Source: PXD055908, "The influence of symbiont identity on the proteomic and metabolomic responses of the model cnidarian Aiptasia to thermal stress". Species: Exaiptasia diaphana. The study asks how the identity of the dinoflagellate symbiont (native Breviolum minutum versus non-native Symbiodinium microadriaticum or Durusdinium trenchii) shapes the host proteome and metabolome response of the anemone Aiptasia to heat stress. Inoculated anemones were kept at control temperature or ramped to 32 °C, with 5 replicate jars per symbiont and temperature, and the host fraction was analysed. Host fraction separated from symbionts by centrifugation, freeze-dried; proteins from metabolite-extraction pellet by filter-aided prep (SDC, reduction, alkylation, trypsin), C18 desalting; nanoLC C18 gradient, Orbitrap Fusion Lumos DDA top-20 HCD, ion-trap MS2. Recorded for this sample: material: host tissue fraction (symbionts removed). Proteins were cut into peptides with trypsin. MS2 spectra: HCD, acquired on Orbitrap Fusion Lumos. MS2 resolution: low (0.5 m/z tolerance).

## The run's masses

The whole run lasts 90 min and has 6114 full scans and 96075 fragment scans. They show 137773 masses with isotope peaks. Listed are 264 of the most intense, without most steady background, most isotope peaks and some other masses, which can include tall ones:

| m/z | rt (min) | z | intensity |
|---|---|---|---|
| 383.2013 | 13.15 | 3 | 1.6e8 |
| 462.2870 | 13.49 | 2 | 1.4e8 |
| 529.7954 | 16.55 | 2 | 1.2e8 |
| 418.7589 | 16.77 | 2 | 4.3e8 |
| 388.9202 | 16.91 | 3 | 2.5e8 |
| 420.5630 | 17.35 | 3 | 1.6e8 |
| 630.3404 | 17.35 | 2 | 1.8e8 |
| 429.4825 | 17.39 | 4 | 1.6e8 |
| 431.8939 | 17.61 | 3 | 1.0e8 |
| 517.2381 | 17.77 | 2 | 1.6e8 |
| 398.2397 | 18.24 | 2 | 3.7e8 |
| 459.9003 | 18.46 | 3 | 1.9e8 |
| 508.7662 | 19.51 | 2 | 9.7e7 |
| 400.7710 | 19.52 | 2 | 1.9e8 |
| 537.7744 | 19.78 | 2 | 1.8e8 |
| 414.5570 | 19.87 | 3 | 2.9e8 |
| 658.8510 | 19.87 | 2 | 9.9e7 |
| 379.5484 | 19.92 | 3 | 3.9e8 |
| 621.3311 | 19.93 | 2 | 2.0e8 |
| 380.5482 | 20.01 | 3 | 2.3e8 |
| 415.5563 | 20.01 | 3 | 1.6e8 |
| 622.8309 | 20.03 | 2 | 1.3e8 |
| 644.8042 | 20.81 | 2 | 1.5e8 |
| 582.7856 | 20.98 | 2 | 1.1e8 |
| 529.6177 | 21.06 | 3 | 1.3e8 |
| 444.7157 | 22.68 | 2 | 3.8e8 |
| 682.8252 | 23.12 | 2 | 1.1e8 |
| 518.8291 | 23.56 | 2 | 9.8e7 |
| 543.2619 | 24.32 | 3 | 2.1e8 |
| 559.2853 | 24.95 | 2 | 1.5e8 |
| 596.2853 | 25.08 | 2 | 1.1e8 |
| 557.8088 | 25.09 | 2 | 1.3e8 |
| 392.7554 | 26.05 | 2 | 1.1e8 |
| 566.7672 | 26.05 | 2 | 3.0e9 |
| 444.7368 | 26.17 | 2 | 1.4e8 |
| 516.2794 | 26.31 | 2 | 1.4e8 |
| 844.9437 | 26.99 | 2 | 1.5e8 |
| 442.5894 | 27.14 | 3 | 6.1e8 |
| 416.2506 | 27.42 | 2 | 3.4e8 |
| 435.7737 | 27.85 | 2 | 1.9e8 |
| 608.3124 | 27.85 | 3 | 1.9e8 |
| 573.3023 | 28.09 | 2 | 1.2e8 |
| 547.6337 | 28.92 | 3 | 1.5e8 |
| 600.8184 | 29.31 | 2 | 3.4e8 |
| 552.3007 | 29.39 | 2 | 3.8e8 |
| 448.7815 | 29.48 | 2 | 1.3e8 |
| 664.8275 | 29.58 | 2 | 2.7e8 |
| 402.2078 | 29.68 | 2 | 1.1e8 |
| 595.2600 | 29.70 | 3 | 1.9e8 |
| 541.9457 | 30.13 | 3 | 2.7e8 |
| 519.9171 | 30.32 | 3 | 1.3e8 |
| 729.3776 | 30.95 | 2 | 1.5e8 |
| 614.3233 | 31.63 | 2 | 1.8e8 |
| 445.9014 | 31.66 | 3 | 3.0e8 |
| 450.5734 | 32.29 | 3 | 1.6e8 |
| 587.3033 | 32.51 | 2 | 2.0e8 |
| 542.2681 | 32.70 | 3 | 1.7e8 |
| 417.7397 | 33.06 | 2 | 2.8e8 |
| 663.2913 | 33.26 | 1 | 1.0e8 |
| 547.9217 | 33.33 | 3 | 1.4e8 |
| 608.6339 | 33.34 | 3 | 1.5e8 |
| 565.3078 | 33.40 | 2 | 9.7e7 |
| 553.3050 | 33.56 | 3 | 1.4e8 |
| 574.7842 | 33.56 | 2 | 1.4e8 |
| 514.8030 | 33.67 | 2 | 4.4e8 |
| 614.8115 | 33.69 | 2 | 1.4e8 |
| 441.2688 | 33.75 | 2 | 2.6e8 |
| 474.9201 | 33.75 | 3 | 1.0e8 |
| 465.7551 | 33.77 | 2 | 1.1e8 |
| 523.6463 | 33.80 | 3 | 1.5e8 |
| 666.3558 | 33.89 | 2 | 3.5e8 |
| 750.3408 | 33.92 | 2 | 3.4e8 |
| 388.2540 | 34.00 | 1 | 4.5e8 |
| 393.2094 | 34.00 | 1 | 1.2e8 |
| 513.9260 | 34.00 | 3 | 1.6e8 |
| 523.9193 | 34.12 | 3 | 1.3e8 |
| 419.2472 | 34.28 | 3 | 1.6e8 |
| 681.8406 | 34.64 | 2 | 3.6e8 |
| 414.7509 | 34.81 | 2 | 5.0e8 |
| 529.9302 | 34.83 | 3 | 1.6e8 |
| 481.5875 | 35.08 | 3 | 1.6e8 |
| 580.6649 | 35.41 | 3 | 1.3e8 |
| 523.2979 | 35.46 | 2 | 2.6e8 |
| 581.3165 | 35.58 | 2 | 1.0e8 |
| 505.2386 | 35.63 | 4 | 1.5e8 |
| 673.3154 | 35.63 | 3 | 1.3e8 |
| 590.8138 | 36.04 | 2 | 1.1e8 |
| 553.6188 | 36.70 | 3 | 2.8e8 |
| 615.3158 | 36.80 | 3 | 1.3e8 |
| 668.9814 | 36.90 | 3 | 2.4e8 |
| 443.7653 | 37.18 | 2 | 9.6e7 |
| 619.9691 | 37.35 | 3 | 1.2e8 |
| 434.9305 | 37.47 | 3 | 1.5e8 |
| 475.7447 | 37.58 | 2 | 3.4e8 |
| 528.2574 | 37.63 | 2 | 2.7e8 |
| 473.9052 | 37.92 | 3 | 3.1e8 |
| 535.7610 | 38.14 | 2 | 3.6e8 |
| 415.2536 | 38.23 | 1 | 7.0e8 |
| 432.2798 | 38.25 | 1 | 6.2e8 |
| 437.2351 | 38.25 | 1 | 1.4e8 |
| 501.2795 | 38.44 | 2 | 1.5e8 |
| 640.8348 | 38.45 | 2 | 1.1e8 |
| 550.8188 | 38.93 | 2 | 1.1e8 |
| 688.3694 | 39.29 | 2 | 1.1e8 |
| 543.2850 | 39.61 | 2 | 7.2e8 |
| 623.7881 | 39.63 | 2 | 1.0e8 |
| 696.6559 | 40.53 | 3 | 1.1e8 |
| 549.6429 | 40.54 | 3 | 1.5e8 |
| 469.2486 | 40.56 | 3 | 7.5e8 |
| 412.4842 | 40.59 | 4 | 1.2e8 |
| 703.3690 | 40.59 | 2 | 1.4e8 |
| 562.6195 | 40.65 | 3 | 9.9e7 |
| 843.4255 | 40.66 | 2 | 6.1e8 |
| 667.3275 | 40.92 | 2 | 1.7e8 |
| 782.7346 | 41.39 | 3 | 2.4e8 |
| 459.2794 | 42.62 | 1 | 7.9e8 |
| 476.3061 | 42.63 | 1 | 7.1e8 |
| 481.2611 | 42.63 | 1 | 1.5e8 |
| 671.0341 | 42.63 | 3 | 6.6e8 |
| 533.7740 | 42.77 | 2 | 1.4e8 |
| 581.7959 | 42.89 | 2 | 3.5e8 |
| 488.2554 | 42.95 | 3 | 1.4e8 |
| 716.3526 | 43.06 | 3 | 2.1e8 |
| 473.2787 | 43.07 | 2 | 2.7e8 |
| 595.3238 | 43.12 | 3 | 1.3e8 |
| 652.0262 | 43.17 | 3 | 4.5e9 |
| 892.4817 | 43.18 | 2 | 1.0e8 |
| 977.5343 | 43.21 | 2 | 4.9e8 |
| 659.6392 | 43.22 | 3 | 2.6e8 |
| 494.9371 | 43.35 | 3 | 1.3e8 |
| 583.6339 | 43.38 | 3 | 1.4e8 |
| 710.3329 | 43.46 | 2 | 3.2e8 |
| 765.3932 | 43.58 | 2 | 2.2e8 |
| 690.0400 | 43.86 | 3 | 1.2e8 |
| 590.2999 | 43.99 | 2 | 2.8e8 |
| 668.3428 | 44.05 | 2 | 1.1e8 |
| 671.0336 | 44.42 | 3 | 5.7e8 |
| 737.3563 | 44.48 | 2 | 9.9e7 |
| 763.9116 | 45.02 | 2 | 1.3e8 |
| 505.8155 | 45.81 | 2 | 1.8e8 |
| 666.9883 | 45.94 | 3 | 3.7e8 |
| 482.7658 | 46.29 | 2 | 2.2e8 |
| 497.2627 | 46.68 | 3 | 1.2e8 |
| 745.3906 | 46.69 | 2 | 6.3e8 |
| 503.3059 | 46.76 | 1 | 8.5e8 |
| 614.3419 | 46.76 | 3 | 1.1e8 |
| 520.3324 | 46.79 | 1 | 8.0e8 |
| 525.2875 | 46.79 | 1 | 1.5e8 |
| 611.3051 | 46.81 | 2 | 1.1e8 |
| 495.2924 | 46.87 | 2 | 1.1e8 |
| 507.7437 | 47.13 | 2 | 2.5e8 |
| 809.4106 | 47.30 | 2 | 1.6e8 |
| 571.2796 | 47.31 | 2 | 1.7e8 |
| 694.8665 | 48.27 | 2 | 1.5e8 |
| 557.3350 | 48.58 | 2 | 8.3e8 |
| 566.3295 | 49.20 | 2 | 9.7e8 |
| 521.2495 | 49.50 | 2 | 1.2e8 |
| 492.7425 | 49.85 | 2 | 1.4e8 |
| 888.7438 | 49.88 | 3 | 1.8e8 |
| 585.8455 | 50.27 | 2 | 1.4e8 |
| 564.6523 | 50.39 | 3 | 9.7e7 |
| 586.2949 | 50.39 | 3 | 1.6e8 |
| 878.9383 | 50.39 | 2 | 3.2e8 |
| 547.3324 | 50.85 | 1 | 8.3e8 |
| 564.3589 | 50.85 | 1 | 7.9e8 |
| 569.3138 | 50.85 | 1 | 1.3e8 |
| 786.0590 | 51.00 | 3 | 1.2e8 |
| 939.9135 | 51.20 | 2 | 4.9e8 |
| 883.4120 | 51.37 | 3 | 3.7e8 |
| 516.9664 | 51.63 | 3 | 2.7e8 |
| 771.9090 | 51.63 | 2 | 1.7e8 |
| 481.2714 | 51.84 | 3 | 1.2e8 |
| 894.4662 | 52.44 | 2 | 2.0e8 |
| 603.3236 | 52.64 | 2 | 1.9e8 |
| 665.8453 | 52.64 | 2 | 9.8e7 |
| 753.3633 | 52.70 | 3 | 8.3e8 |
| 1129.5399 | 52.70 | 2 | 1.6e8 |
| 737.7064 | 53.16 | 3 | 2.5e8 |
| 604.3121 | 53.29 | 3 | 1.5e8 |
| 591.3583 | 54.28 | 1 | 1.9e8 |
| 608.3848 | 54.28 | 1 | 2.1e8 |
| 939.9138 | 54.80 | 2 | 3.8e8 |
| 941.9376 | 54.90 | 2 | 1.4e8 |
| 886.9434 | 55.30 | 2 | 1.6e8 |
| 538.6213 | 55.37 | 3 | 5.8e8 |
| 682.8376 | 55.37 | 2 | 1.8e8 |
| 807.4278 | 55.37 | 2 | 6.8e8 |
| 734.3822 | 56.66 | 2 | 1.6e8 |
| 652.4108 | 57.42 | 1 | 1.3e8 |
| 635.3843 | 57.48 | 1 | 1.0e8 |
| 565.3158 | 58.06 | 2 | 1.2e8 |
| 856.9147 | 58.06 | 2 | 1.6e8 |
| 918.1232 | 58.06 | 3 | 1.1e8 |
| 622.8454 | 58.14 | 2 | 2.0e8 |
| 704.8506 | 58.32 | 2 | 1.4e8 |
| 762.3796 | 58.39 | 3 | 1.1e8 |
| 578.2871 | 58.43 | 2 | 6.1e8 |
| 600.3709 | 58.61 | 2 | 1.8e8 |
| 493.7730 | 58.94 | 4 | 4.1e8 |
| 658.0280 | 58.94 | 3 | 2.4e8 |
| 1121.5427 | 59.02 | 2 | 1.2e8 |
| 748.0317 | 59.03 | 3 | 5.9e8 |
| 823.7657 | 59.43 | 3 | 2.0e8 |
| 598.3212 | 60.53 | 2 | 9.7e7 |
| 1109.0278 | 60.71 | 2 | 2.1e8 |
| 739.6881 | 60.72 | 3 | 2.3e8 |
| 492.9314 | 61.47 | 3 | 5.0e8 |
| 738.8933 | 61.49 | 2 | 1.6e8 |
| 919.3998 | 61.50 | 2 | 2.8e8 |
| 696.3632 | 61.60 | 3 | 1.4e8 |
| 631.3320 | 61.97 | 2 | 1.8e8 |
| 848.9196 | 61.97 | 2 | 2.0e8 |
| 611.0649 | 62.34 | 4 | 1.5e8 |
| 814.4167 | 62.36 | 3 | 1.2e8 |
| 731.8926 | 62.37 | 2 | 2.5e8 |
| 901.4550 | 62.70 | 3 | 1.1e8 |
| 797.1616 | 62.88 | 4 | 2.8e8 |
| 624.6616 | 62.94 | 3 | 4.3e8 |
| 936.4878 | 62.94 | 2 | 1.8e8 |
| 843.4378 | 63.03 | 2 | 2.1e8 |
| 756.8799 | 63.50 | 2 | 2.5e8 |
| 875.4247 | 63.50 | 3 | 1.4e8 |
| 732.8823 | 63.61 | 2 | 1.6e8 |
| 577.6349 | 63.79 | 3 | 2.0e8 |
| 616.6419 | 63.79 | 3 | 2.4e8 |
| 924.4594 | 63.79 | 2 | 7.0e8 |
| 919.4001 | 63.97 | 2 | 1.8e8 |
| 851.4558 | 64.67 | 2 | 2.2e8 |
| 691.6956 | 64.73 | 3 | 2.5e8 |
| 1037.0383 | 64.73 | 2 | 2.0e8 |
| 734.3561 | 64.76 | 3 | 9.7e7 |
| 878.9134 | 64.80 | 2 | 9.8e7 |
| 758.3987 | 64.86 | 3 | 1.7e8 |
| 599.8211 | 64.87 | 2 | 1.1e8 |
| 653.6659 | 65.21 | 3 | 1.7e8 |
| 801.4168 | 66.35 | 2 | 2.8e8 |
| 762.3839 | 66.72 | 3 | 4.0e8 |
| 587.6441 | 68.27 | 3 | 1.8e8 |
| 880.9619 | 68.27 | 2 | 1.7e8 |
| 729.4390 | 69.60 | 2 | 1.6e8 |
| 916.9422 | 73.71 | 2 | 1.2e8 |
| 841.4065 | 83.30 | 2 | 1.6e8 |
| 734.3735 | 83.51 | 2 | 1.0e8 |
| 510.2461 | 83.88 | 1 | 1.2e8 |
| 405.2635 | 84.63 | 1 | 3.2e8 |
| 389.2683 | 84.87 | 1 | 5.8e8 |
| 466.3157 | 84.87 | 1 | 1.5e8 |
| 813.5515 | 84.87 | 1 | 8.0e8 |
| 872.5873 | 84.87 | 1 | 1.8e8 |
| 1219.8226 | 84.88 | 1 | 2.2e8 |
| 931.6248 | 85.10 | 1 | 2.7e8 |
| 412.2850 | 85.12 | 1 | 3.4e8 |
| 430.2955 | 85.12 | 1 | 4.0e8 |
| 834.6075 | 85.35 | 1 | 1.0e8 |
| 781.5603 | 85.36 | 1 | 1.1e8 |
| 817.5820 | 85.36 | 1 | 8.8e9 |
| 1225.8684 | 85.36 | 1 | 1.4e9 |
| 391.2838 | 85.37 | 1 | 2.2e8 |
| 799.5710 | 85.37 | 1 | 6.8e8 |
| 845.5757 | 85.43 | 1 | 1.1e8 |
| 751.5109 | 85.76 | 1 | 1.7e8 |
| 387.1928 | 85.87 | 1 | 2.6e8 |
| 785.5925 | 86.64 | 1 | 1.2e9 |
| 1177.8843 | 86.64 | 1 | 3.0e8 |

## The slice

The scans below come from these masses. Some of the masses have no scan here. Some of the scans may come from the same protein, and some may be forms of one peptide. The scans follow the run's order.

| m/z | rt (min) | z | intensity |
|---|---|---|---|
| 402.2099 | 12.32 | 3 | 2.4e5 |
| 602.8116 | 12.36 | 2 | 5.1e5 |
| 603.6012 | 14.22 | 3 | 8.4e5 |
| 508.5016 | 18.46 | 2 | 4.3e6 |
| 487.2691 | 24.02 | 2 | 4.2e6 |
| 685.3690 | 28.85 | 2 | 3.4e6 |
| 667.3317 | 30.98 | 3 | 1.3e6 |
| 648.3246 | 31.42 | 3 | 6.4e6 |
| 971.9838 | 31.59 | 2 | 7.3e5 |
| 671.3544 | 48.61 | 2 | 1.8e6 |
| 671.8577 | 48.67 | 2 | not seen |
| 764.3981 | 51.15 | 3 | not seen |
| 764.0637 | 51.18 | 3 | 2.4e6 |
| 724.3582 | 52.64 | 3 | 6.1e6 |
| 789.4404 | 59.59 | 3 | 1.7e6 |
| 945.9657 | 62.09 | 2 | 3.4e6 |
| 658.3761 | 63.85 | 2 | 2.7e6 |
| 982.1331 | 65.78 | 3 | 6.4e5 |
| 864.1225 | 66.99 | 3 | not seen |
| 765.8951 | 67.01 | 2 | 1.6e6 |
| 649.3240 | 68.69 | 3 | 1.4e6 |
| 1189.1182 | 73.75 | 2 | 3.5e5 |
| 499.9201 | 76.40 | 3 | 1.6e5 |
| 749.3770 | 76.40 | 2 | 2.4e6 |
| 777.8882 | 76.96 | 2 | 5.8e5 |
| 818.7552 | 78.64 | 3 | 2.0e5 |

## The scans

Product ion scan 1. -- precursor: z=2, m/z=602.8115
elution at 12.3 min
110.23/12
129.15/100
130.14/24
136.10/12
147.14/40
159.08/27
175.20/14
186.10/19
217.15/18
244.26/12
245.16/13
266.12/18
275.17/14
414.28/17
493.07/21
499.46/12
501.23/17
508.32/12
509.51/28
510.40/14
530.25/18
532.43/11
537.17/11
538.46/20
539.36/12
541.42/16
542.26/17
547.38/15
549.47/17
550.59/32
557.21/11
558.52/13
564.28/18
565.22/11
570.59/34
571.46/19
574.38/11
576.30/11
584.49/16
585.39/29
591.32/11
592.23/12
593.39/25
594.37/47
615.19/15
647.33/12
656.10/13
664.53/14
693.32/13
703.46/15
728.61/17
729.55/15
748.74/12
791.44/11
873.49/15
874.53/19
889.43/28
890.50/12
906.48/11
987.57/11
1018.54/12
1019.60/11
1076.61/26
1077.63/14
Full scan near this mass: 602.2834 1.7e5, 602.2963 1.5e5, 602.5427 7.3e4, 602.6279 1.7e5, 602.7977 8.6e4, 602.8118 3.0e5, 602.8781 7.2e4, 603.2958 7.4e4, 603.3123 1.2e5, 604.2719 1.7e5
Fragment ions:
- 129.15: y1-H2O
- 147.14: y1
- 186.10: b2
- 414.28: b4
- 591.32: y5
- 791.44: y7
- 889.43: y8-NH3
- 890.50: y8-NH3 M+1
- 906.48: y8
- 1076.61: y10
- 1077.63: y10 M+1
Likeliest peptide: KGLDTVNDNTK
Reliability: almost certain
Next best: -
From: EF-hand domain-containing protein (A0A913XSX5)

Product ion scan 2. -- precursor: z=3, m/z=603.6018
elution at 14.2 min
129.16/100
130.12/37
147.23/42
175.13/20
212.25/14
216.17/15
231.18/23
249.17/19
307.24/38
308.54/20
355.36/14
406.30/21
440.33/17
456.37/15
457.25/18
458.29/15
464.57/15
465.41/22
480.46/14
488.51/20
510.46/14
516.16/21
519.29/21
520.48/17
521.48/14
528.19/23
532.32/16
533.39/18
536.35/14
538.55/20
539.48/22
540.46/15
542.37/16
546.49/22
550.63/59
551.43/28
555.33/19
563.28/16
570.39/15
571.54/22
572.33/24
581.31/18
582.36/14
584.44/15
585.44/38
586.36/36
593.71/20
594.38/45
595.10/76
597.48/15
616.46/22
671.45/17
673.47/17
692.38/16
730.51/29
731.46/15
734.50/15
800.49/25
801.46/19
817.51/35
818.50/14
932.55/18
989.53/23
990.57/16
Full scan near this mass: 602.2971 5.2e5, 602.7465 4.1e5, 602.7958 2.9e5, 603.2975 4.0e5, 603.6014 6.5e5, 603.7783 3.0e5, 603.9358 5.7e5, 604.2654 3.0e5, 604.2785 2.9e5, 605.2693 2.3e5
Fragment ions:
- 129.16: y1-H2O
- 147.23: y1
- 307.24: y2
- 406.30: y3
- 519.29: y4
- 532.32: b6
- 597.48: b13++
- 616.46: y5
- 673.47: y6
- 692.38: b7
- 730.51: y7
- 731.46: y7 M+1
- 800.49: y8-NH3
- 817.51: y8
- 818.50: y8 M+1
- 932.55: y9
- 989.53: y10
- 990.57: y10 M+1
Likeliest peptide: SGGKDSC[Carbamidomethyl]QGDSGGPLVC[Carbamidomethyl]K
Reliability: almost certain
Next best: -
From: Peptidase S1 domain-containing protein (A0A913XZH5)

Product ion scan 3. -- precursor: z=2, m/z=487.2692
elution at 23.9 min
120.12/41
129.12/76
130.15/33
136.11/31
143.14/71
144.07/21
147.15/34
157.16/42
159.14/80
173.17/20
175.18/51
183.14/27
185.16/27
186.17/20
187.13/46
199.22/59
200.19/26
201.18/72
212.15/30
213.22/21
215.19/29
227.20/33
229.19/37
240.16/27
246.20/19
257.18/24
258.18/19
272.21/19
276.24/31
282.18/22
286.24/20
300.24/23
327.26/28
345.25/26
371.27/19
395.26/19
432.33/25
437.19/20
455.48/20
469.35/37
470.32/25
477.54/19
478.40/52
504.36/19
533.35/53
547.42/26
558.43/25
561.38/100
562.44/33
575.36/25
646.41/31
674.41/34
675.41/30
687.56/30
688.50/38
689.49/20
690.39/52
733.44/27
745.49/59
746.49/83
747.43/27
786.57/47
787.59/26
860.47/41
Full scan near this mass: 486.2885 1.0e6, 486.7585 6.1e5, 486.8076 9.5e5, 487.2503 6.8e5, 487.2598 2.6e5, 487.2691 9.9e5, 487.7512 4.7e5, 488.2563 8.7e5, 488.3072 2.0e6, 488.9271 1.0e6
Fragment ions:
- 157.16: y1-H2O
- 175.18: y1
- 201.18: a2
- 229.19: b2
- 272.21: a3
- 276.24: y2
- 282.18: b3-H2O
- 300.24: b3
- 395.26: b4-H2O
- 478.40: prec-H2O++
- 504.36: y4
- 561.38: y5
- 562.44: y5 M+1
- 674.41: y6
- 745.49: y7
Likeliest peptide: EVAIGVETR
Reliability: almost certain
Next best: -
From: V-type proton ATPase subunit a (A0A913XJT6)

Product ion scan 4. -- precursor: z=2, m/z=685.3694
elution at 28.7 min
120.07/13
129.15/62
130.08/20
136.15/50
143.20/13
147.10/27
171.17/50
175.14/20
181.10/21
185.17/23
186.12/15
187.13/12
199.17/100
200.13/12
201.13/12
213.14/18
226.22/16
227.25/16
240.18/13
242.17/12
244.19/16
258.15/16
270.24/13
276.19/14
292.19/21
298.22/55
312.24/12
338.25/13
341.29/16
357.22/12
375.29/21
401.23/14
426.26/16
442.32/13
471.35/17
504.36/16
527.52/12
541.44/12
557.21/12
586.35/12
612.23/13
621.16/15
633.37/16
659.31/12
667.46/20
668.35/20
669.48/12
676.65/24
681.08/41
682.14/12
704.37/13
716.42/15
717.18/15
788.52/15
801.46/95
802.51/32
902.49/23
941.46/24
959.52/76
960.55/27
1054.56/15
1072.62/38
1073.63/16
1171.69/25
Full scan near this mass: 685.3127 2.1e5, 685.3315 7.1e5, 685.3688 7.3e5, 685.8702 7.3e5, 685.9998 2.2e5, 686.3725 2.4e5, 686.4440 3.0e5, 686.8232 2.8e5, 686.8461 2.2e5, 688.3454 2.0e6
Fragment ions:
- 129.15: y1-H2O
- 147.10: y1
- 171.17: a2
- 181.10: b2-H2O
- 199.17: b2
- 244.19: y3-NH3
- 270.24: a3
- 298.22: b3
- 357.22: y5-H2O
- 375.29: y5
- 401.23: y9++
- 504.36: y6
- 541.44: a6
- 586.35: y13++
- 633.37: y7
- 676.65: prec-H2O++
- 704.37: y8
- 801.46: y9
- 802.51: y9 M+1
- 902.49: y10
- 941.46: y11-H2O
- 959.52: y11
- 960.55: y11 M+1
- 1054.56: y12-H2O
- 1072.62: y12
- 1073.63: y12 M+1
- 1171.69: y13
Likeliest peptide: VVVLGTPAEEGGGGK
Reliability: highly likely
Next best: VVVIGTPAEEGGGGK (less likely)
From: Amidohydrolase (A0A913XMJ4)

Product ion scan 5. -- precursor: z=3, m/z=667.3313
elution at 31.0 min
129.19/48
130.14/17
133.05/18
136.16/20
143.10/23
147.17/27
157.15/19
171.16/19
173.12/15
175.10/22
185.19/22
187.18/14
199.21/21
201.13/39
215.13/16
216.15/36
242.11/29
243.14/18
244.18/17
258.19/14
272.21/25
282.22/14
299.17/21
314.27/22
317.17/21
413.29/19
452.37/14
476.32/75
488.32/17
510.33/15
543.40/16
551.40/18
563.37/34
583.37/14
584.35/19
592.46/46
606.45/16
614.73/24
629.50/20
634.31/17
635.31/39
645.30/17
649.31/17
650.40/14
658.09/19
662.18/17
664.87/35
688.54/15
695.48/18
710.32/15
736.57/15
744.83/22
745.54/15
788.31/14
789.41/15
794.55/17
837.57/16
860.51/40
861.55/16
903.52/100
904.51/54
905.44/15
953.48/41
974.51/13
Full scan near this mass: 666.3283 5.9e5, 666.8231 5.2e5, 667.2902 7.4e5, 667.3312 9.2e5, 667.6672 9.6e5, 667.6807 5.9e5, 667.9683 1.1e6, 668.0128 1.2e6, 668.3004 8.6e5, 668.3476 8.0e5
Fragment ions:
- 157.15: y1-H2O
- 173.12: a2
- 175.10: y1
- 201.13: b2
- 272.21: y2
- 282.22: y4++
- 314.27: b3
- 413.29: b4
- 563.37: y4
- 634.31: y5
- 695.48: y12++
- 744.83: y13++
- 794.55: y14++
- 860.51: y7
- 861.55: y7 M+1
- 974.51: y8
Likeliest peptide: AEIVVVDNGENPEAPH[Carbamidomethyl]PR
Reliability: more likely than not
Next best: -
From: V-type proton ATPase subunit a (A0A913XJT6), if the peptide is right

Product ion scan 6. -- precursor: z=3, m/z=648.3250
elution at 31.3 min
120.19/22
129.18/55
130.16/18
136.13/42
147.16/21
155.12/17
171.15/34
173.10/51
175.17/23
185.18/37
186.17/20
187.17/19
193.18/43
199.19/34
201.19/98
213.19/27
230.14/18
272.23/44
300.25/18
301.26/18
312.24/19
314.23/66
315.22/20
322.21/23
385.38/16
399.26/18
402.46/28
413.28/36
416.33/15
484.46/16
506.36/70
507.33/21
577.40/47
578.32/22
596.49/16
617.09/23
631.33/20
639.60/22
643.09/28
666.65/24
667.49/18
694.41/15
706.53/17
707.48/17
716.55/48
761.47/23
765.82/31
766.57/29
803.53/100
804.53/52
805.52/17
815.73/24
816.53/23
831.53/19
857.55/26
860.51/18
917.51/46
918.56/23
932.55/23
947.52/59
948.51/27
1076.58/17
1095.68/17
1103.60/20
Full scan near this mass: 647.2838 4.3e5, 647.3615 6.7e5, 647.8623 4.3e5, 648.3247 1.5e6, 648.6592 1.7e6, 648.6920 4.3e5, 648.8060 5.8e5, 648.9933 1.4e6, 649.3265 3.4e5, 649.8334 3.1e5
Fragment ions:
- 173.10: a2
- 175.17: y1
- 201.19: b2
- 272.23: y2
- 314.23: b3
- 402.46: y7++
- 413.28: b4
- 506.36: y4
- 507.33: y4 M+1
- 577.40: y5
- 578.32: y5 M+1
- 706.53: y6
- 716.55: y13++
- 765.82: y14++
- 803.53: y7
- 804.53: y7 M+1
- 815.73: y15++
- 917.51: y8
- 918.56: y8 M+1
- 1103.60: y10
Likeliest peptide: AEIVVVDNGENPEAPHPR
Reliability: almost certain
Next best: -
From: V-type proton ATPase subunit a (A0A913XJT6)

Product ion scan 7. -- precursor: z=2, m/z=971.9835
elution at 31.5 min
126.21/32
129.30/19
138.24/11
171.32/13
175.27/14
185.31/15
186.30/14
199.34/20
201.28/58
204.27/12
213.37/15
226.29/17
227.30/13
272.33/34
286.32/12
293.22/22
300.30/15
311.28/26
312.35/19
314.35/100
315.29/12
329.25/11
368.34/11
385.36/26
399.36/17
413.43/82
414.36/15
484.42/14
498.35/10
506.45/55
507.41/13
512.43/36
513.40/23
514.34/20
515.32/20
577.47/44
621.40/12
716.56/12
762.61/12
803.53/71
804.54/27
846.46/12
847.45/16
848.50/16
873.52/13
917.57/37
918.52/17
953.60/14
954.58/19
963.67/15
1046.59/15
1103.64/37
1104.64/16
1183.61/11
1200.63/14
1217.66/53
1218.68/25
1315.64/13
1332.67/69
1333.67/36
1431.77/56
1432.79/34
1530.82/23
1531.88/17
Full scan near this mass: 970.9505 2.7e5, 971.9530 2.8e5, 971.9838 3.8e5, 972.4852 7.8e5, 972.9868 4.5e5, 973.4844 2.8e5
Same neutral mass as scan 6, at another charge and at about the same time. Recurring here: scan 6's y1, y2, y4, y5, y7, y8, y10 and y13++.
Fragment ions:
- 175.27: y1
- 201.28: b2
- 272.33: y2
- 286.32: a3
- 314.35: b3
- 385.36: a4
- 413.43: b4
- 414.36: b4 M+1
- 484.42: a5
- 506.45: y4
- 507.41: y4 M+1
- 512.43: b5
- 577.47: y5
- 716.56: y13++
- 803.53: y7
- 804.54: y7 M+1
- 917.57: y8
- 918.52: y8 M+1
- 1046.59: y9
- 1103.64: y10
- 1104.64: y10 M+1
- 1200.63: y11-NH3
- 1217.66: y11
- 1218.68: y11 M+1
- 1315.64: y12-NH3
- 1332.67: y12
- 1333.67: y12 M+1
- 1431.77: y13
- 1432.79: y13 M+1
- 1530.82: y14
- 1531.88: y14 M+1
Likeliest peptide: AEIVVVDNGENPEAPHPR
Reliability: almost certain
Next best: -
From: V-type proton ATPase subunit a (A0A913XJT6)

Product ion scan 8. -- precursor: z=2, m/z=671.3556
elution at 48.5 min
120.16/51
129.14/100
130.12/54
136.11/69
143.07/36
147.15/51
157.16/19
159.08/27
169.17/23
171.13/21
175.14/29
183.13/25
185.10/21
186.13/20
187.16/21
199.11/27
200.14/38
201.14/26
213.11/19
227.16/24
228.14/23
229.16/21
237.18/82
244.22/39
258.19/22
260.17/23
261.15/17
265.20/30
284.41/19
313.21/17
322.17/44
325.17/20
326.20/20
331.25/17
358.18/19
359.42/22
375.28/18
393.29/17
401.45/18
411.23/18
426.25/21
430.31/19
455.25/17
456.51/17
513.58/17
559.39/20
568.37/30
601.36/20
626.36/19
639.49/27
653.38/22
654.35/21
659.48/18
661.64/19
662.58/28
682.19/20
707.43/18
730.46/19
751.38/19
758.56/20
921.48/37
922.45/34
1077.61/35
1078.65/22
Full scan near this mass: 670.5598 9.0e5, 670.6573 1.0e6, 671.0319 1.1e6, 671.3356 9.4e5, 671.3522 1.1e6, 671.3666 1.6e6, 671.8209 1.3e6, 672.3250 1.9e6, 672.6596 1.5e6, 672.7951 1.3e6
Fragment ions:
- 129.14: y1-H2O
- 136.11: imm(Y)
- 147.15: y1
- 237.18: a2
- 260.17: y2
- 265.20: b2
- 322.17: b3
- 358.18: y3-NH3
- 375.28: y3
- 393.29: a4
- 662.58: prec-H2O++
- 751.38: b7-H2O
- 758.56: y7
- 921.48: y8
- 1077.61: y10
- 1078.65: y10 M+1
Likeliest peptide: TYGVYANVVDLK
Reliability: almost certain
Next best: -
From: Peptidase S1 domain-containing protein (A0A913XZH5)

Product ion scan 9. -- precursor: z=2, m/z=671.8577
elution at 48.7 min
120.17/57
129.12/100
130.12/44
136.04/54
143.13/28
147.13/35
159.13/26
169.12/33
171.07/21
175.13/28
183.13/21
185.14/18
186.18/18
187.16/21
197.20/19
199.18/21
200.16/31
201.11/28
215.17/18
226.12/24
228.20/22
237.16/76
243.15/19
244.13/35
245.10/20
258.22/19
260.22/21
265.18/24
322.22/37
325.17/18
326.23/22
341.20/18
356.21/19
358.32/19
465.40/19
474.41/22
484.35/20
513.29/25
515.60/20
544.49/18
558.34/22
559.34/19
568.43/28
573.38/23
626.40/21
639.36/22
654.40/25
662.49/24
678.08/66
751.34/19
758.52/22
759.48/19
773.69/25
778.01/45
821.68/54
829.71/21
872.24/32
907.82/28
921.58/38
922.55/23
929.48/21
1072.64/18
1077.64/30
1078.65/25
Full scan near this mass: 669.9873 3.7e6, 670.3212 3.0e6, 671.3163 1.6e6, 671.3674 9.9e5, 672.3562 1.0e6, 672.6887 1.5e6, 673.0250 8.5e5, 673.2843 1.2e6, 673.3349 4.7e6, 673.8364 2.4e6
Fragment ions:
- 129.12: y1-H2O
- 136.04: imm(Y)
- 147.13: y1
- 237.16: a2
- 243.15: y2-NH3
- 260.22: y2
- 265.18: b2
- 322.22: b3
- 358.32: y3-NH3
- 474.41: y4
- 573.38: y5
- 662.49: prec-H2O++
- 751.34: b7-H2O
- 758.52: y7
- 921.58: y8
- 922.55: y8 M+1
- 1077.64: y10
- 1078.65: y10 M+1
Likeliest peptide: TYGVYANVVDLK via the M+1 peak
Reliability: almost certain
Next best: -
From: Peptidase S1 domain-containing protein (A0A913XZH5)

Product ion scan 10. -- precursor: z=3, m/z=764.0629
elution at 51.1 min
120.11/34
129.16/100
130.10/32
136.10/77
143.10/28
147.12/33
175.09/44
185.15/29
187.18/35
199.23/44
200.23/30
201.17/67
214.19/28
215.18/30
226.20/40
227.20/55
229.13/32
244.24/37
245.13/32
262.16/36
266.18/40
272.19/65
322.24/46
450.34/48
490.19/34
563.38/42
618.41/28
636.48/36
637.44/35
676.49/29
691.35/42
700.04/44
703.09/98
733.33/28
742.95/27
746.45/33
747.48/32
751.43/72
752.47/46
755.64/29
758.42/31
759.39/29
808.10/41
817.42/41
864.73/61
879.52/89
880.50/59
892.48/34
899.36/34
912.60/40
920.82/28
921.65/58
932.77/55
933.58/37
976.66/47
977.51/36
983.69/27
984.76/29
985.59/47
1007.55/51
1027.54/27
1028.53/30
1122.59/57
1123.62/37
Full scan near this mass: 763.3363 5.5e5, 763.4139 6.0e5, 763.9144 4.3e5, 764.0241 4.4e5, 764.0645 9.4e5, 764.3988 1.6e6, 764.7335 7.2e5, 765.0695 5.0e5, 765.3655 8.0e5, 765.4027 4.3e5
Fragment ions:
- 120.11: imm(F)
- 136.10: imm(Y)
- 175.09: y1
- 185.15: b2
- 262.16: y2
- 322.24: b3
- 450.34: b4
- 490.19: y4
- 563.38: b5
- 618.41: y10++
- 676.49: b6
- 700.04: y11++
- 733.33: y6-H2O
- 751.43: y6
- 752.47: y6 M+1
- 758.42: prec-H2O+++
- 808.10: y13++
- 864.73: y14++
- 879.52: y7
- 880.50: y7 M+1
- 892.48: b8
- 920.82: y15++
- 984.76: y16++
- 1007.55: y8
- 1122.59: y9
- 1123.62: y9 M+1
Likeliest peptide: LAHQILTDYLDKQNFEVSR
Reliability: almost certain
Next best: -
From: Amidohydrolase (A0A913XMJ4)

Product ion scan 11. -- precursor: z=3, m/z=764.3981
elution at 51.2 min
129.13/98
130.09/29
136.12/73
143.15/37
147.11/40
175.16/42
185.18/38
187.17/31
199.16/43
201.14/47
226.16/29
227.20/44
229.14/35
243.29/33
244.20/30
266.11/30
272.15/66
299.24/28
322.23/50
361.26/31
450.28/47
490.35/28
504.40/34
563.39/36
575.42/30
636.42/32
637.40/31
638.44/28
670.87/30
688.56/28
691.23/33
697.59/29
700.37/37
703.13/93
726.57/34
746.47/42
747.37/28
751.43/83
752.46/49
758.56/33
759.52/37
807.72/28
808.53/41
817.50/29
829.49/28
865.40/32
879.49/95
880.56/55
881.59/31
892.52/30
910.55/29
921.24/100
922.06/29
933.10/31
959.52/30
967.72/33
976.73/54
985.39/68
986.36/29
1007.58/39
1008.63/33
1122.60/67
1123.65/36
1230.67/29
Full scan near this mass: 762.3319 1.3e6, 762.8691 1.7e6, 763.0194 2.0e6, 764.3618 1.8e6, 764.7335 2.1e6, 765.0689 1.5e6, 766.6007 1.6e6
Fragment ions:
- 136.12: imm(Y)
- 175.16: y1
- 185.18: b2
- 322.23: b3
- 361.26: y3
- 450.28: b4
- 490.35: y4
- 563.39: b5
- 637.40: y5
- 697.59: b12-H2O++
- 726.57: y18+++
- 751.43: y6
- 752.46: y6 M+1
- 759.52: b7-H2O
- 807.72: y13++
- 879.49: y7
- 880.56: y7 M+1
- 892.52: b8
- 921.24: y15++
- 985.39: y16++
- 1007.58: y8
- 1122.60: y9
- 1123.65: y9 M+1
Likeliest peptide: LAHQILTDYLDKQNFEVSR via the M+1 peak
Reliability: highly likely
Next best: -
From: Amidohydrolase (A0A913XMJ4)

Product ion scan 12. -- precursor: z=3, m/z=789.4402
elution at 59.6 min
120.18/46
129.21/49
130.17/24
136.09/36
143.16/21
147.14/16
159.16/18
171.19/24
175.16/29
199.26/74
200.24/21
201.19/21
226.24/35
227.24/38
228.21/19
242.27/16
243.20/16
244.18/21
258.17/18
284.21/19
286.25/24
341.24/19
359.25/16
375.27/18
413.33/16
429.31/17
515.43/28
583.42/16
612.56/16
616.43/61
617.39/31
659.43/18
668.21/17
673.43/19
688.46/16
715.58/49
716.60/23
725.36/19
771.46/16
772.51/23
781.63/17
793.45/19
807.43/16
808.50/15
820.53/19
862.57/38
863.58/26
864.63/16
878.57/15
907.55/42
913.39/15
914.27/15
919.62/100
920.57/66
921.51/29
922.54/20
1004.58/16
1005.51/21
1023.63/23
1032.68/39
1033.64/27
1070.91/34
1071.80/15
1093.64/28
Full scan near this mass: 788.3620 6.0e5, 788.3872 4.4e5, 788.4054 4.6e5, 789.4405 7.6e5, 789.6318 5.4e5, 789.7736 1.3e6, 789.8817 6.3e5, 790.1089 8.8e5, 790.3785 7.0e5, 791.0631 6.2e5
Fragment ions:
- 120.18: imm(F)
- 175.16: y1
- 199.26: a2
- 227.24: b2
- 258.17: y5++
- 284.21: b3
- 341.24: y3-H2O
- 359.25: y3
- 413.33: b4
- 515.43: y5
- 616.43: y6
- 617.39: y6 M+1
- 668.21: b13++
- 715.58: y7
- 716.60: y7 M+1
- 862.57: y8
- 863.58: y8 M+1
- 913.39: y18++
- 919.62: y9
- 920.57: y9 M+1
- 1004.58: b20++
- 1032.68: y10
- 1033.64: y10 M+1
- 1070.91: y21++
Likeliest peptide: LLGEEPKPSPGTQLGFVTGVIAR
Reliability: almost certain
Next best: -
From: V-type proton ATPase subunit a (A0A913XJT6)

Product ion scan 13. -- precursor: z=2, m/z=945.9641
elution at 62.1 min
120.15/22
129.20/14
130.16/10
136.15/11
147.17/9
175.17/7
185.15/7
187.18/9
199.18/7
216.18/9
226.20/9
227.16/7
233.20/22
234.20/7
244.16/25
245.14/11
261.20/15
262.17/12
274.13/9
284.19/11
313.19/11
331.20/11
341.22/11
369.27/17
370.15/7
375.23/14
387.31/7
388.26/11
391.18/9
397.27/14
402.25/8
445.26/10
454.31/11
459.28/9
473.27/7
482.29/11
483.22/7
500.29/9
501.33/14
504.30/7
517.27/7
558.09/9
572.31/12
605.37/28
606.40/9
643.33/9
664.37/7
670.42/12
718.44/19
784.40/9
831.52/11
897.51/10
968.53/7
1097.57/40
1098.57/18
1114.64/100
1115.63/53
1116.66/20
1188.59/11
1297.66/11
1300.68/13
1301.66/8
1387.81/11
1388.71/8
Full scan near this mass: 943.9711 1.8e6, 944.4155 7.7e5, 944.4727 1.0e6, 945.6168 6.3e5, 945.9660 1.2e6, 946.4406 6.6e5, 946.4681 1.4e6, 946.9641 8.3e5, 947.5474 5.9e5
Fragment ions:
- 120.15: imm(F)
- 129.20: y1-H2O
- 147.17: y1
- 233.20: a2
- 261.20: b2
- 313.19: y3-H2O
- 331.20: y3
- 375.23: b3
- 445.26: y4
- 504.30: b4
- 558.09: y10++
- 605.37: y5
- 606.40: y5 M+1
- 718.44: y6
- 831.52: y7
- 1097.57: y10-NH3
- 1098.57: y10-NH3 M+1
- 1114.64: y10
- 1115.63: y10 M+1
- 1300.68: y12
- 1301.66: y12 M+1
- 1387.81: y13
- 1388.71: y13 M+1
Likeliest peptide: LFNESGEPGEIIC[Carbamidomethyl]NLAK
Reliability: almost certain
Next best: -
From: UspA domain-containing protein (A0A913Y4P8)

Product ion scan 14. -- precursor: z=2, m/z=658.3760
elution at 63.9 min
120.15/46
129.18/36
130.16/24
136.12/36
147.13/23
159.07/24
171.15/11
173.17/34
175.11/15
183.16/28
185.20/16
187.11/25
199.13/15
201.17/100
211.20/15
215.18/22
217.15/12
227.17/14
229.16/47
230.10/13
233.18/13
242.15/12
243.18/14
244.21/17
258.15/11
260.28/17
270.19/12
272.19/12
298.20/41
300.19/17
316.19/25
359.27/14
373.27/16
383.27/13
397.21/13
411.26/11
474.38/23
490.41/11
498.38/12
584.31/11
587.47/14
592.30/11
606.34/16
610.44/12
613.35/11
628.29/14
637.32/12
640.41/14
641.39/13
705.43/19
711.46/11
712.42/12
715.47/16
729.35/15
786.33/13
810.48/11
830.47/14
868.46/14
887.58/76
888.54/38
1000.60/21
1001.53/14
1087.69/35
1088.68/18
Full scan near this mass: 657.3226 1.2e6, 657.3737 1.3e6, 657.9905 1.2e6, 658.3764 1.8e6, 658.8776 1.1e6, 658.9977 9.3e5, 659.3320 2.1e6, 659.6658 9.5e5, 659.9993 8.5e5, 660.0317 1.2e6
Fragment ions:
- 129.18: y1-H2O
- 147.13: y1
- 201.17: a2
- 211.20: b2-H2O
- 229.16: b2
- 242.15: y2-H2O
- 243.18: y2-NH3
- 260.28: y2
- 298.20: b3-H2O
- 316.19: b3
- 373.27: y3
- 411.26: b4-H2O
- 474.38: y4
- 587.47: y5
- 711.46: b7-H2O
- 712.42: b7-NH3
- 715.47: y6
- 729.35: b7
- 830.47: y7
- 887.58: y8
- 888.54: y8 M+1
- 1000.60: y9
- 1001.53: y9 M+1
- 1087.69: y10
- 1088.68: y10 M+1
Likeliest peptide: DLSLGDQITLLK
Reliability: almost certain
Next best: -
From: Uncharacterized protein (A0A913X5L4)

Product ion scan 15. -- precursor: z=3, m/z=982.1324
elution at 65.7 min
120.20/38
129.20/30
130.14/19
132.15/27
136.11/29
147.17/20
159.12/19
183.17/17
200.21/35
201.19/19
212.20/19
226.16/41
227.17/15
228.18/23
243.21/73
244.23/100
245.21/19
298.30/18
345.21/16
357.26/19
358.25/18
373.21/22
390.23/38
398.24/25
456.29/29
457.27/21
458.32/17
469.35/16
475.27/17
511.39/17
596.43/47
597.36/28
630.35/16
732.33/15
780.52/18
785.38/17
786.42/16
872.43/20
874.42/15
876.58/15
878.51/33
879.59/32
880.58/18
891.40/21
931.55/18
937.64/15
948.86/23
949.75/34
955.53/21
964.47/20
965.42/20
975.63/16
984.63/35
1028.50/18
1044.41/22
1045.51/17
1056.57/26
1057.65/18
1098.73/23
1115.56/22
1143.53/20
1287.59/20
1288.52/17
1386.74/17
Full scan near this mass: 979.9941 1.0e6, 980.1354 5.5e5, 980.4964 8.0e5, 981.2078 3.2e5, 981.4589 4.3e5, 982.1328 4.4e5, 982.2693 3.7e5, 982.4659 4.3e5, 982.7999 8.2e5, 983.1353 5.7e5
Fragment ions:
- 120.20: imm(F)
- 129.20: y1-H2O
- 147.17: y1
- 159.12: imm(W)
- 226.16: y2-H2O or b2-NH3
- 243.21: b2
- 244.23: y2
- 373.21: b3-NH3
- 390.23: b3
- 456.29: y4
- 732.33: y19+++
- 874.42: y7-NH3
- 891.40: y7
- 948.86: y16++
- 975.63: y17-H2O++
- 984.63: y17++
- 1028.50: y8
- 1098.73: b20-H2O++
- 1115.56: y9
- 1287.59: y11
- 1288.52: y11 M+1
- 1386.74: y12
Likeliest peptide: NQFC[Carbamidomethyl]GGSIIAPNWIVTASHC[Carbamidomethyl]FQPDPK
Reliability: highly likely
Next best: -
From: Peptidase S1 domain-containing protein (A0A913XZH5)

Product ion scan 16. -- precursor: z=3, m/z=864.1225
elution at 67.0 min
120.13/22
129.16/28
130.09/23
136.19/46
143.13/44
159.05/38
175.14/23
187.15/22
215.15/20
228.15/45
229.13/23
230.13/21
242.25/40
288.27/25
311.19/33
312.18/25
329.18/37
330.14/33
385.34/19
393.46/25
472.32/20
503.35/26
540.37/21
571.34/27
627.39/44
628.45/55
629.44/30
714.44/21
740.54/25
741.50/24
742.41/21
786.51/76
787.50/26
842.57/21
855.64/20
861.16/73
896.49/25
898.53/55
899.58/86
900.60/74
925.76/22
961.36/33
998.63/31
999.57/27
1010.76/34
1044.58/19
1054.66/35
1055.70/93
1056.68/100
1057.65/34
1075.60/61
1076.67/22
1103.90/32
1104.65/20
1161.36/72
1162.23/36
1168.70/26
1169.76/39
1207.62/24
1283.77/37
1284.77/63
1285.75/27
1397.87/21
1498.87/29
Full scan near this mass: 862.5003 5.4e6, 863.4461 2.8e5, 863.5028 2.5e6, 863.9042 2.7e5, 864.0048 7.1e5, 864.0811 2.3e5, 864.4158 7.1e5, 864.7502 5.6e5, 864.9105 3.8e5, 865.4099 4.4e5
Fragment ions:
- 143.13: a1
- 159.05: imm(W)
- 175.14: y1
- 242.25: a2
- 385.34: b3
- 540.37: y4-H2O
- 571.34: b5
- 861.16: y15++
- 896.49: b16++
- 898.53: y8
- 925.76: y16++
- 961.36: y17++
- 1010.76: y18++
- 1103.90: y20++
- 1161.36: y21++
Likeliest peptide: [Carbamidomethyl]-IVDGEVAEPGAWPWQVAIGINRR
Reliability: less likely
Next best: -
From: Peptidase S1 domain-containing protein (A0A913XZH5), if the peptide is right

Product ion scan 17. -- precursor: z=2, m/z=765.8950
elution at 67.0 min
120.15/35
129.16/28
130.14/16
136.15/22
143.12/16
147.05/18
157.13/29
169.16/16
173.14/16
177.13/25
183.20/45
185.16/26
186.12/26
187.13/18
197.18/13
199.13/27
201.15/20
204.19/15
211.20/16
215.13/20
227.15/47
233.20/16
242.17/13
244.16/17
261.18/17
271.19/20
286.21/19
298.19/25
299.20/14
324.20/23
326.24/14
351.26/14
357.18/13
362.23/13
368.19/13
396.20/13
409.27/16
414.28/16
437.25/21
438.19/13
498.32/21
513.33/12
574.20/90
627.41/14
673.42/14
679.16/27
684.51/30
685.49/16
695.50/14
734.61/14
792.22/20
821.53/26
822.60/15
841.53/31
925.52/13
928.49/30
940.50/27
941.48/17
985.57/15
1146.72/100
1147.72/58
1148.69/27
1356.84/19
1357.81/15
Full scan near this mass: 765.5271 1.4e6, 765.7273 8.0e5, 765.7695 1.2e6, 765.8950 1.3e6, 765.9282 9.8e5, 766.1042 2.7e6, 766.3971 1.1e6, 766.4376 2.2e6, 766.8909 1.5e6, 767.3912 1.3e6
Fragment ions:
- 120.15: imm(F)
- 129.16: y1-H2O
- 136.15: imm(Y)
- 147.05: y1
- 157.13: a2
- 185.16: b2
- 186.12: y2-H2O
- 204.19: y2
- 286.21: a3
- 351.26: y3
- 498.32: y4
- 574.20: b5-NH3
- 627.41: y5
- 673.42: b6-NH3
- 841.53: y7
- 940.50: y8
- 941.48: y8 M+1
Likeliest peptide: ALENYVTLEFFGK
Reliability: almost certain
Next best: -
From: Uncharacterized protein (A0A913X5L4)

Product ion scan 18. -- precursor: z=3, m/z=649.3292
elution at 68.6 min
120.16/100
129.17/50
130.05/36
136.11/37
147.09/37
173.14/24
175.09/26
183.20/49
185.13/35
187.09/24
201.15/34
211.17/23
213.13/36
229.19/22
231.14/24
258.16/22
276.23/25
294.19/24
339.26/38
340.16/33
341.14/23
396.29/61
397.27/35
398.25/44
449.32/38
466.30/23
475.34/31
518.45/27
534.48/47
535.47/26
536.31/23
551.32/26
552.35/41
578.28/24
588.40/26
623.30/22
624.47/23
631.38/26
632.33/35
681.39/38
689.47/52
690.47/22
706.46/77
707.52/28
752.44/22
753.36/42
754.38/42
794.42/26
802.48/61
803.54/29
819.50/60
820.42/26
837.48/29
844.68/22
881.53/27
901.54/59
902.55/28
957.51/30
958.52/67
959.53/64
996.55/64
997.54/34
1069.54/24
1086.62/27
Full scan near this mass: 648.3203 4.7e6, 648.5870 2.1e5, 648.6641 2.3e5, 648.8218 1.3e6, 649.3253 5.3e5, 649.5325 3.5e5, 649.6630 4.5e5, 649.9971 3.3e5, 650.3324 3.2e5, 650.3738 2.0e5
Fragment ions:
- 129.17: y1-H2O
- 136.11: imm(Y)
- 147.09: y1
- 231.14: a2
- 258.16: y2-H2O
- 276.23: y2
- 534.48: y13+++
- 552.35: y4
- 578.28: b5-H2O
- 624.47: b11-H2O++
- 681.39: y5
- 794.42: y6
- 837.48: b7
- 844.68: y14++
- 881.53: y7
- 996.55: y8
- 997.54: y8 M+1
Likeliest peptide: EESLHQIIDSLEYLEK
Reliability: almost certain
Next best: -
From: WH2 domain-containing protein (A0A913XSU8)

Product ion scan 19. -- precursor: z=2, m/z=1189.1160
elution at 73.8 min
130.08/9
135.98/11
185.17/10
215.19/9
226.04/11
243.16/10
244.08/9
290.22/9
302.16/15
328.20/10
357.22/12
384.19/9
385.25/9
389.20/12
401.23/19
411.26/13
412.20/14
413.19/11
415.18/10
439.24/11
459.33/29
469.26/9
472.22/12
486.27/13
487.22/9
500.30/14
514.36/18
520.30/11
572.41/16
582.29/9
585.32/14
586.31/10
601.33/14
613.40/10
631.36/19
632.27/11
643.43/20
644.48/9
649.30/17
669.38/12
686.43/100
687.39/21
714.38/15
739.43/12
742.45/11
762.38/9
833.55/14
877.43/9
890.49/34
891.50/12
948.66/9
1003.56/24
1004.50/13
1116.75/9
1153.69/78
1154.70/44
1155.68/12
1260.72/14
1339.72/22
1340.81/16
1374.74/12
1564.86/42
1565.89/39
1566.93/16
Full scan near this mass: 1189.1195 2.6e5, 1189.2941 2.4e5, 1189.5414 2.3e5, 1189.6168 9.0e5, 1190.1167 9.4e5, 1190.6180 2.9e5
Fragment ions:
- 185.17: a2
- 328.20: b3
- 357.22: a4
- 384.19: y3-H2O
- 385.25: b4
- 459.33: y4
- 486.27: a5
- 514.36: b5
- 572.41: y5
- 585.32: a6
- 613.40: b6
- 643.43: y6
- 644.48: y6 M+1
- 742.45: y7
- 1153.69: y10
- 1154.70: y10 M+1
- 1339.72: y11
- 1340.81: y11 M+1
- 1564.86: y14
- 1565.89: y14 M+1
Likeliest peptide: IVDGEVAEPGAWPWQVAIGINR
Reliability: almost certain
Next best: -
From: Peptidase S1 domain-containing protein (A0A913XZH5)

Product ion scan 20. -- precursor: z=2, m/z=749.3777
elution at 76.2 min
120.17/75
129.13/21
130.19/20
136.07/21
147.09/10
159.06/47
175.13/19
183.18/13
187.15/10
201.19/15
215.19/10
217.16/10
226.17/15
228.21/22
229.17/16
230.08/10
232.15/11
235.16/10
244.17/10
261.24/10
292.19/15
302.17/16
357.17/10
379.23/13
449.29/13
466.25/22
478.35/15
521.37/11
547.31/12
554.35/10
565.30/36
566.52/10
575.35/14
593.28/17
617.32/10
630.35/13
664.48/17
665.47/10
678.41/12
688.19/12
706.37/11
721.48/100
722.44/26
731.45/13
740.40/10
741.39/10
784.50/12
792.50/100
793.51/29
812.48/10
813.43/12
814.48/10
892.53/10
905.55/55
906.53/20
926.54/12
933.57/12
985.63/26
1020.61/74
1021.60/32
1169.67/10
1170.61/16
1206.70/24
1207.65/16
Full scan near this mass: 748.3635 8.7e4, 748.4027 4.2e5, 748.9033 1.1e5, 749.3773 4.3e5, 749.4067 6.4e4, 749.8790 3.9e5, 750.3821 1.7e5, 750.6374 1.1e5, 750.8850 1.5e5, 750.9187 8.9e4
Fragment ions:
- 120.17: imm(F)
- 159.06: imm(W)
- 175.13: y1
- 215.19: y2-NH3
- 232.15: y2
- 292.19: b3
- 379.23: y3
- 449.29: y4-NH3
- 466.25: y4
- 478.35: b4
- 547.31: y5-H2O
- 565.30: y5
- 575.35: b5-H2O
- 593.28: b5
- 664.48: y6
- 678.41: a6
- 706.37: b6
- 721.48: y7
- 722.44: y7 M+1
- 740.40: prec-H2O++
- 792.50: y8
- 793.51: y8 M+1
- 905.55: y9
- 906.53: y9 M+1
- 933.57: b9
- 1020.61: y10
- 1021.60: y10 M+1
- 1206.70: y11
- 1207.65: y11 M+1
Likeliest peptide: SGFWDLAGVVSFGR
Reliability: almost certain
Next best: -
From: Peptidase S1 domain-containing protein (A0A913XZH5)

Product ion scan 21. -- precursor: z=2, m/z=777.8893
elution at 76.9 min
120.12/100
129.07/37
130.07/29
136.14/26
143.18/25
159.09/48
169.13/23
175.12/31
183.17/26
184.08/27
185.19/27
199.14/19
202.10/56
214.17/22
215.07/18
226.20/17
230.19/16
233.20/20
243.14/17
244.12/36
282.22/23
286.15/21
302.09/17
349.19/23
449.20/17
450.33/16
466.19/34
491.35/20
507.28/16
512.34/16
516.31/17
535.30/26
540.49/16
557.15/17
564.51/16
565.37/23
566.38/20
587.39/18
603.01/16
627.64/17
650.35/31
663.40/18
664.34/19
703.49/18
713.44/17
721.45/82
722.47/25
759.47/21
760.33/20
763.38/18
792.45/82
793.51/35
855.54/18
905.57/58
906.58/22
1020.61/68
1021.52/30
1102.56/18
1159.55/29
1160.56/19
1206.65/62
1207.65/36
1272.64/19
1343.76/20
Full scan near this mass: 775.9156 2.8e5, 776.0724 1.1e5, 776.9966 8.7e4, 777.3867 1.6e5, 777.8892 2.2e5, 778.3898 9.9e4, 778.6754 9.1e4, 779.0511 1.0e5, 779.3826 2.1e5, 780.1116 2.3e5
Against scan 20, this peptide measures about 57.02 Da heavier. Shared peaks include scan 20's y4, y5, y6, y7, y8, y9, y10 and y11. Shifted by that mass: that scan's b3 to 349.19, b4 to 535.30, b5 to 650.35, b6 to 763.38.
Fragment ions:
- 120.12: imm(F)
- 159.09: imm(W)
- 175.12: y1
- 184.08: b2-H2O
- 202.10: b2
- 214.17: y2-H2O
- 349.19: b3
- 449.20: y4-NH3
- 466.19: y4
- 507.28: a4
- 535.30: b4
- 565.37: y5
- 650.35: b5
- 664.34: y6
- 721.45: y7
- 722.47: y7 M+1
- 763.38: b6
- 792.45: y8
- 793.51: y8 M+1
- 905.57: y9
- 906.58: y9 M+1
- 1020.61: y10
- 1021.52: y10 M+1
- 1206.65: y11
- 1207.65: y11 M+1
Likeliest peptide: [Carbamidomethyl]-SGFWDLAGVVSFGR
Reliability: more likely than not
Next best: -
From: Peptidase S1 domain-containing protein (A0A913XZH5), if the peptide is right

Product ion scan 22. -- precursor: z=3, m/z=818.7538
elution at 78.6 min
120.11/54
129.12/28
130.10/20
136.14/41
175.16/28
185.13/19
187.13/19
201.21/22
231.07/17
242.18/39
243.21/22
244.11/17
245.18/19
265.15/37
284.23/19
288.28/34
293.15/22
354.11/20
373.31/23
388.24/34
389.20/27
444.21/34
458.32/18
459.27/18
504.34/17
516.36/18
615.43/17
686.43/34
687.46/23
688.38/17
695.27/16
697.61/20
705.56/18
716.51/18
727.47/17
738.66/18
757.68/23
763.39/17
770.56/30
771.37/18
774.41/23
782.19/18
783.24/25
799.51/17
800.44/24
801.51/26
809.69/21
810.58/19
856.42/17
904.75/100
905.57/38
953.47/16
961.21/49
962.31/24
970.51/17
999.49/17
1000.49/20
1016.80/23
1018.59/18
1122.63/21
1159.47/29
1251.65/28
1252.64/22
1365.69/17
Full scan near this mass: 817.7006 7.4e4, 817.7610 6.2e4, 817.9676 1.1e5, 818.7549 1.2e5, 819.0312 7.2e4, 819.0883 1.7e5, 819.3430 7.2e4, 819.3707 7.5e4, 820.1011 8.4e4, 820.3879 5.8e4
Fragment ions:
- 120.11: imm(F)
- 129.12: y1-H2O
- 136.14: imm(Y)
- 265.15: a2
- 293.15: b2
- 388.24: b3-H2O
- 615.43: y5
- 686.43: y6
- 727.47: b6-NH3
- 799.51: y7
- 856.42: y14++
- 904.75: y15++
- 961.21: y16++
- 1122.63: y9
- 1251.65: y10
- 1252.64: y10 M+1
Likeliest peptide: EYLQLPFQAIEC[Carbamidomethyl]YLANTRPK
Reliability: almost certain
Next best: -
From: Tudor domain-containing protein (A0A913YQY5)

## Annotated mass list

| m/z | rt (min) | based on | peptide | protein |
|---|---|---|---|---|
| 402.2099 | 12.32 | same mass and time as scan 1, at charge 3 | KGLDTVNDNTK | EF-hand domain-containing protein (A0A913XSX5) |
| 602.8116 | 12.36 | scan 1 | KGLDTVNDNTK | EF-hand domain-containing protein (A0A913XSX5) |
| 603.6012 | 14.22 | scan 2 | SGGKDSC[Carbamidomethyl]QGDSGGPLVC[Carbamidomethyl]K | Peptidase S1 domain-containing protein (A0A913XZH5) |
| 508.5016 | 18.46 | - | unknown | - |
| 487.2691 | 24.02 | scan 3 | EVAIGVETR | V-type proton ATPase subunit a (A0A913XJT6) |
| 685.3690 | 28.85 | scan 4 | VVVLGTPAEEGGGGK | Amidohydrolase (A0A913XMJ4) |
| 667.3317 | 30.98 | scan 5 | AEIVVVDNGENPEAPH[Carbamidomethyl]PR (uncertain) | V-type proton ATPase subunit a (A0A913XJT6), if the peptide is right |
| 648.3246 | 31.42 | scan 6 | AEIVVVDNGENPEAPHPR | V-type proton ATPase subunit a (A0A913XJT6) |
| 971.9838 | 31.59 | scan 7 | AEIVVVDNGENPEAPHPR | V-type proton ATPase subunit a (A0A913XJT6) |
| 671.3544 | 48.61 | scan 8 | TYGVYANVVDLK | Peptidase S1 domain-containing protein (A0A913XZH5) |
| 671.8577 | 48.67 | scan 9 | TYGVYANVVDLK via the M+1 peak | Peptidase S1 domain-containing protein (A0A913XZH5) |
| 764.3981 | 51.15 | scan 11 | LAHQILTDYLDKQNFEVSR via the M+1 peak | Amidohydrolase (A0A913XMJ4) |
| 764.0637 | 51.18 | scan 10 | LAHQILTDYLDKQNFEVSR | Amidohydrolase (A0A913XMJ4) |
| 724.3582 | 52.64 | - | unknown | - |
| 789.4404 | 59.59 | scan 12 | LLGEEPKPSPGTQLGFVTGVIAR | V-type proton ATPase subunit a (A0A913XJT6) |
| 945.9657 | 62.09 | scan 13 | LFNESGEPGEIIC[Carbamidomethyl]NLAK | UspA domain-containing protein (A0A913Y4P8) |
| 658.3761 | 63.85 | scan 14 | DLSLGDQITLLK | Uncharacterized protein (A0A913X5L4) |
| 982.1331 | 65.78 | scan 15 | NQFC[Carbamidomethyl]GGSIIAPNWIVTASHC[Carbamidomethyl]FQPDPK | Peptidase S1 domain-containing protein (A0A913XZH5) |
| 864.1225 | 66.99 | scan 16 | [Carbamidomethyl]-IVDGEVAEPGAWPWQVAIGINRR (only a guess) | Peptidase S1 domain-containing protein (A0A913XZH5), if the peptide is right |
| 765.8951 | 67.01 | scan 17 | ALENYVTLEFFGK | Uncharacterized protein (A0A913X5L4) |
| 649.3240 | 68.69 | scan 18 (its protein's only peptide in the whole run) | EESLHQIIDSLEYLEK | WH2 domain-containing protein (A0A913XSU8) (rests on one peptide) |
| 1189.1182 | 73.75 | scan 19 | IVDGEVAEPGAWPWQVAIGINR | Peptidase S1 domain-containing protein (A0A913XZH5) |
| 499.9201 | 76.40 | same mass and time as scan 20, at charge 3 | SGFWDLAGVVSFGR | Peptidase S1 domain-containing protein (A0A913XZH5) |
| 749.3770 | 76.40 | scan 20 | SGFWDLAGVVSFGR | Peptidase S1 domain-containing protein (A0A913XZH5) |
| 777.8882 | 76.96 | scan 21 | [Carbamidomethyl]-SGFWDLAGVVSFGR (uncertain) | Peptidase S1 domain-containing protein (A0A913XZH5), if the peptide is right |
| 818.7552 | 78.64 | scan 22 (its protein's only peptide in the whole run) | EYLQLPFQAIEC[Carbamidomethyl]YLANTRPK | Tudor domain-containing protein (A0A913YQY5) (rests on one peptide) |

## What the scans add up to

- Scans 2, 8, 9, 15, 19 and 20: 5 peptides of Peptidase S1 domain-containing protein (A0A913XZH5). These scans cover residues 35-56, 61-86, 212-229, 232-245 and 252-263 of its 273 residues. Scans 16 and 21 may belong here too.
- Scans 3, 6, 7 and 12: 3 peptides of V-type proton ATPase subunit a (A0A913XJT6). These scans cover residues 75-92, 163-185 and 264-272 of its 454 residues. Scan 5 may belong here too.
- Scans 4, 10 and 11: 2 peptides of Amidohydrolase (A0A913XMJ4). These scans cover residues 61-79 and 145-159 of its 287 residues.
- Scans 14 and 17: 2 peptides of Uncharacterized protein (A0A913X5L4). These scans cover residues 277-288 and 419-431 of its 443 residues.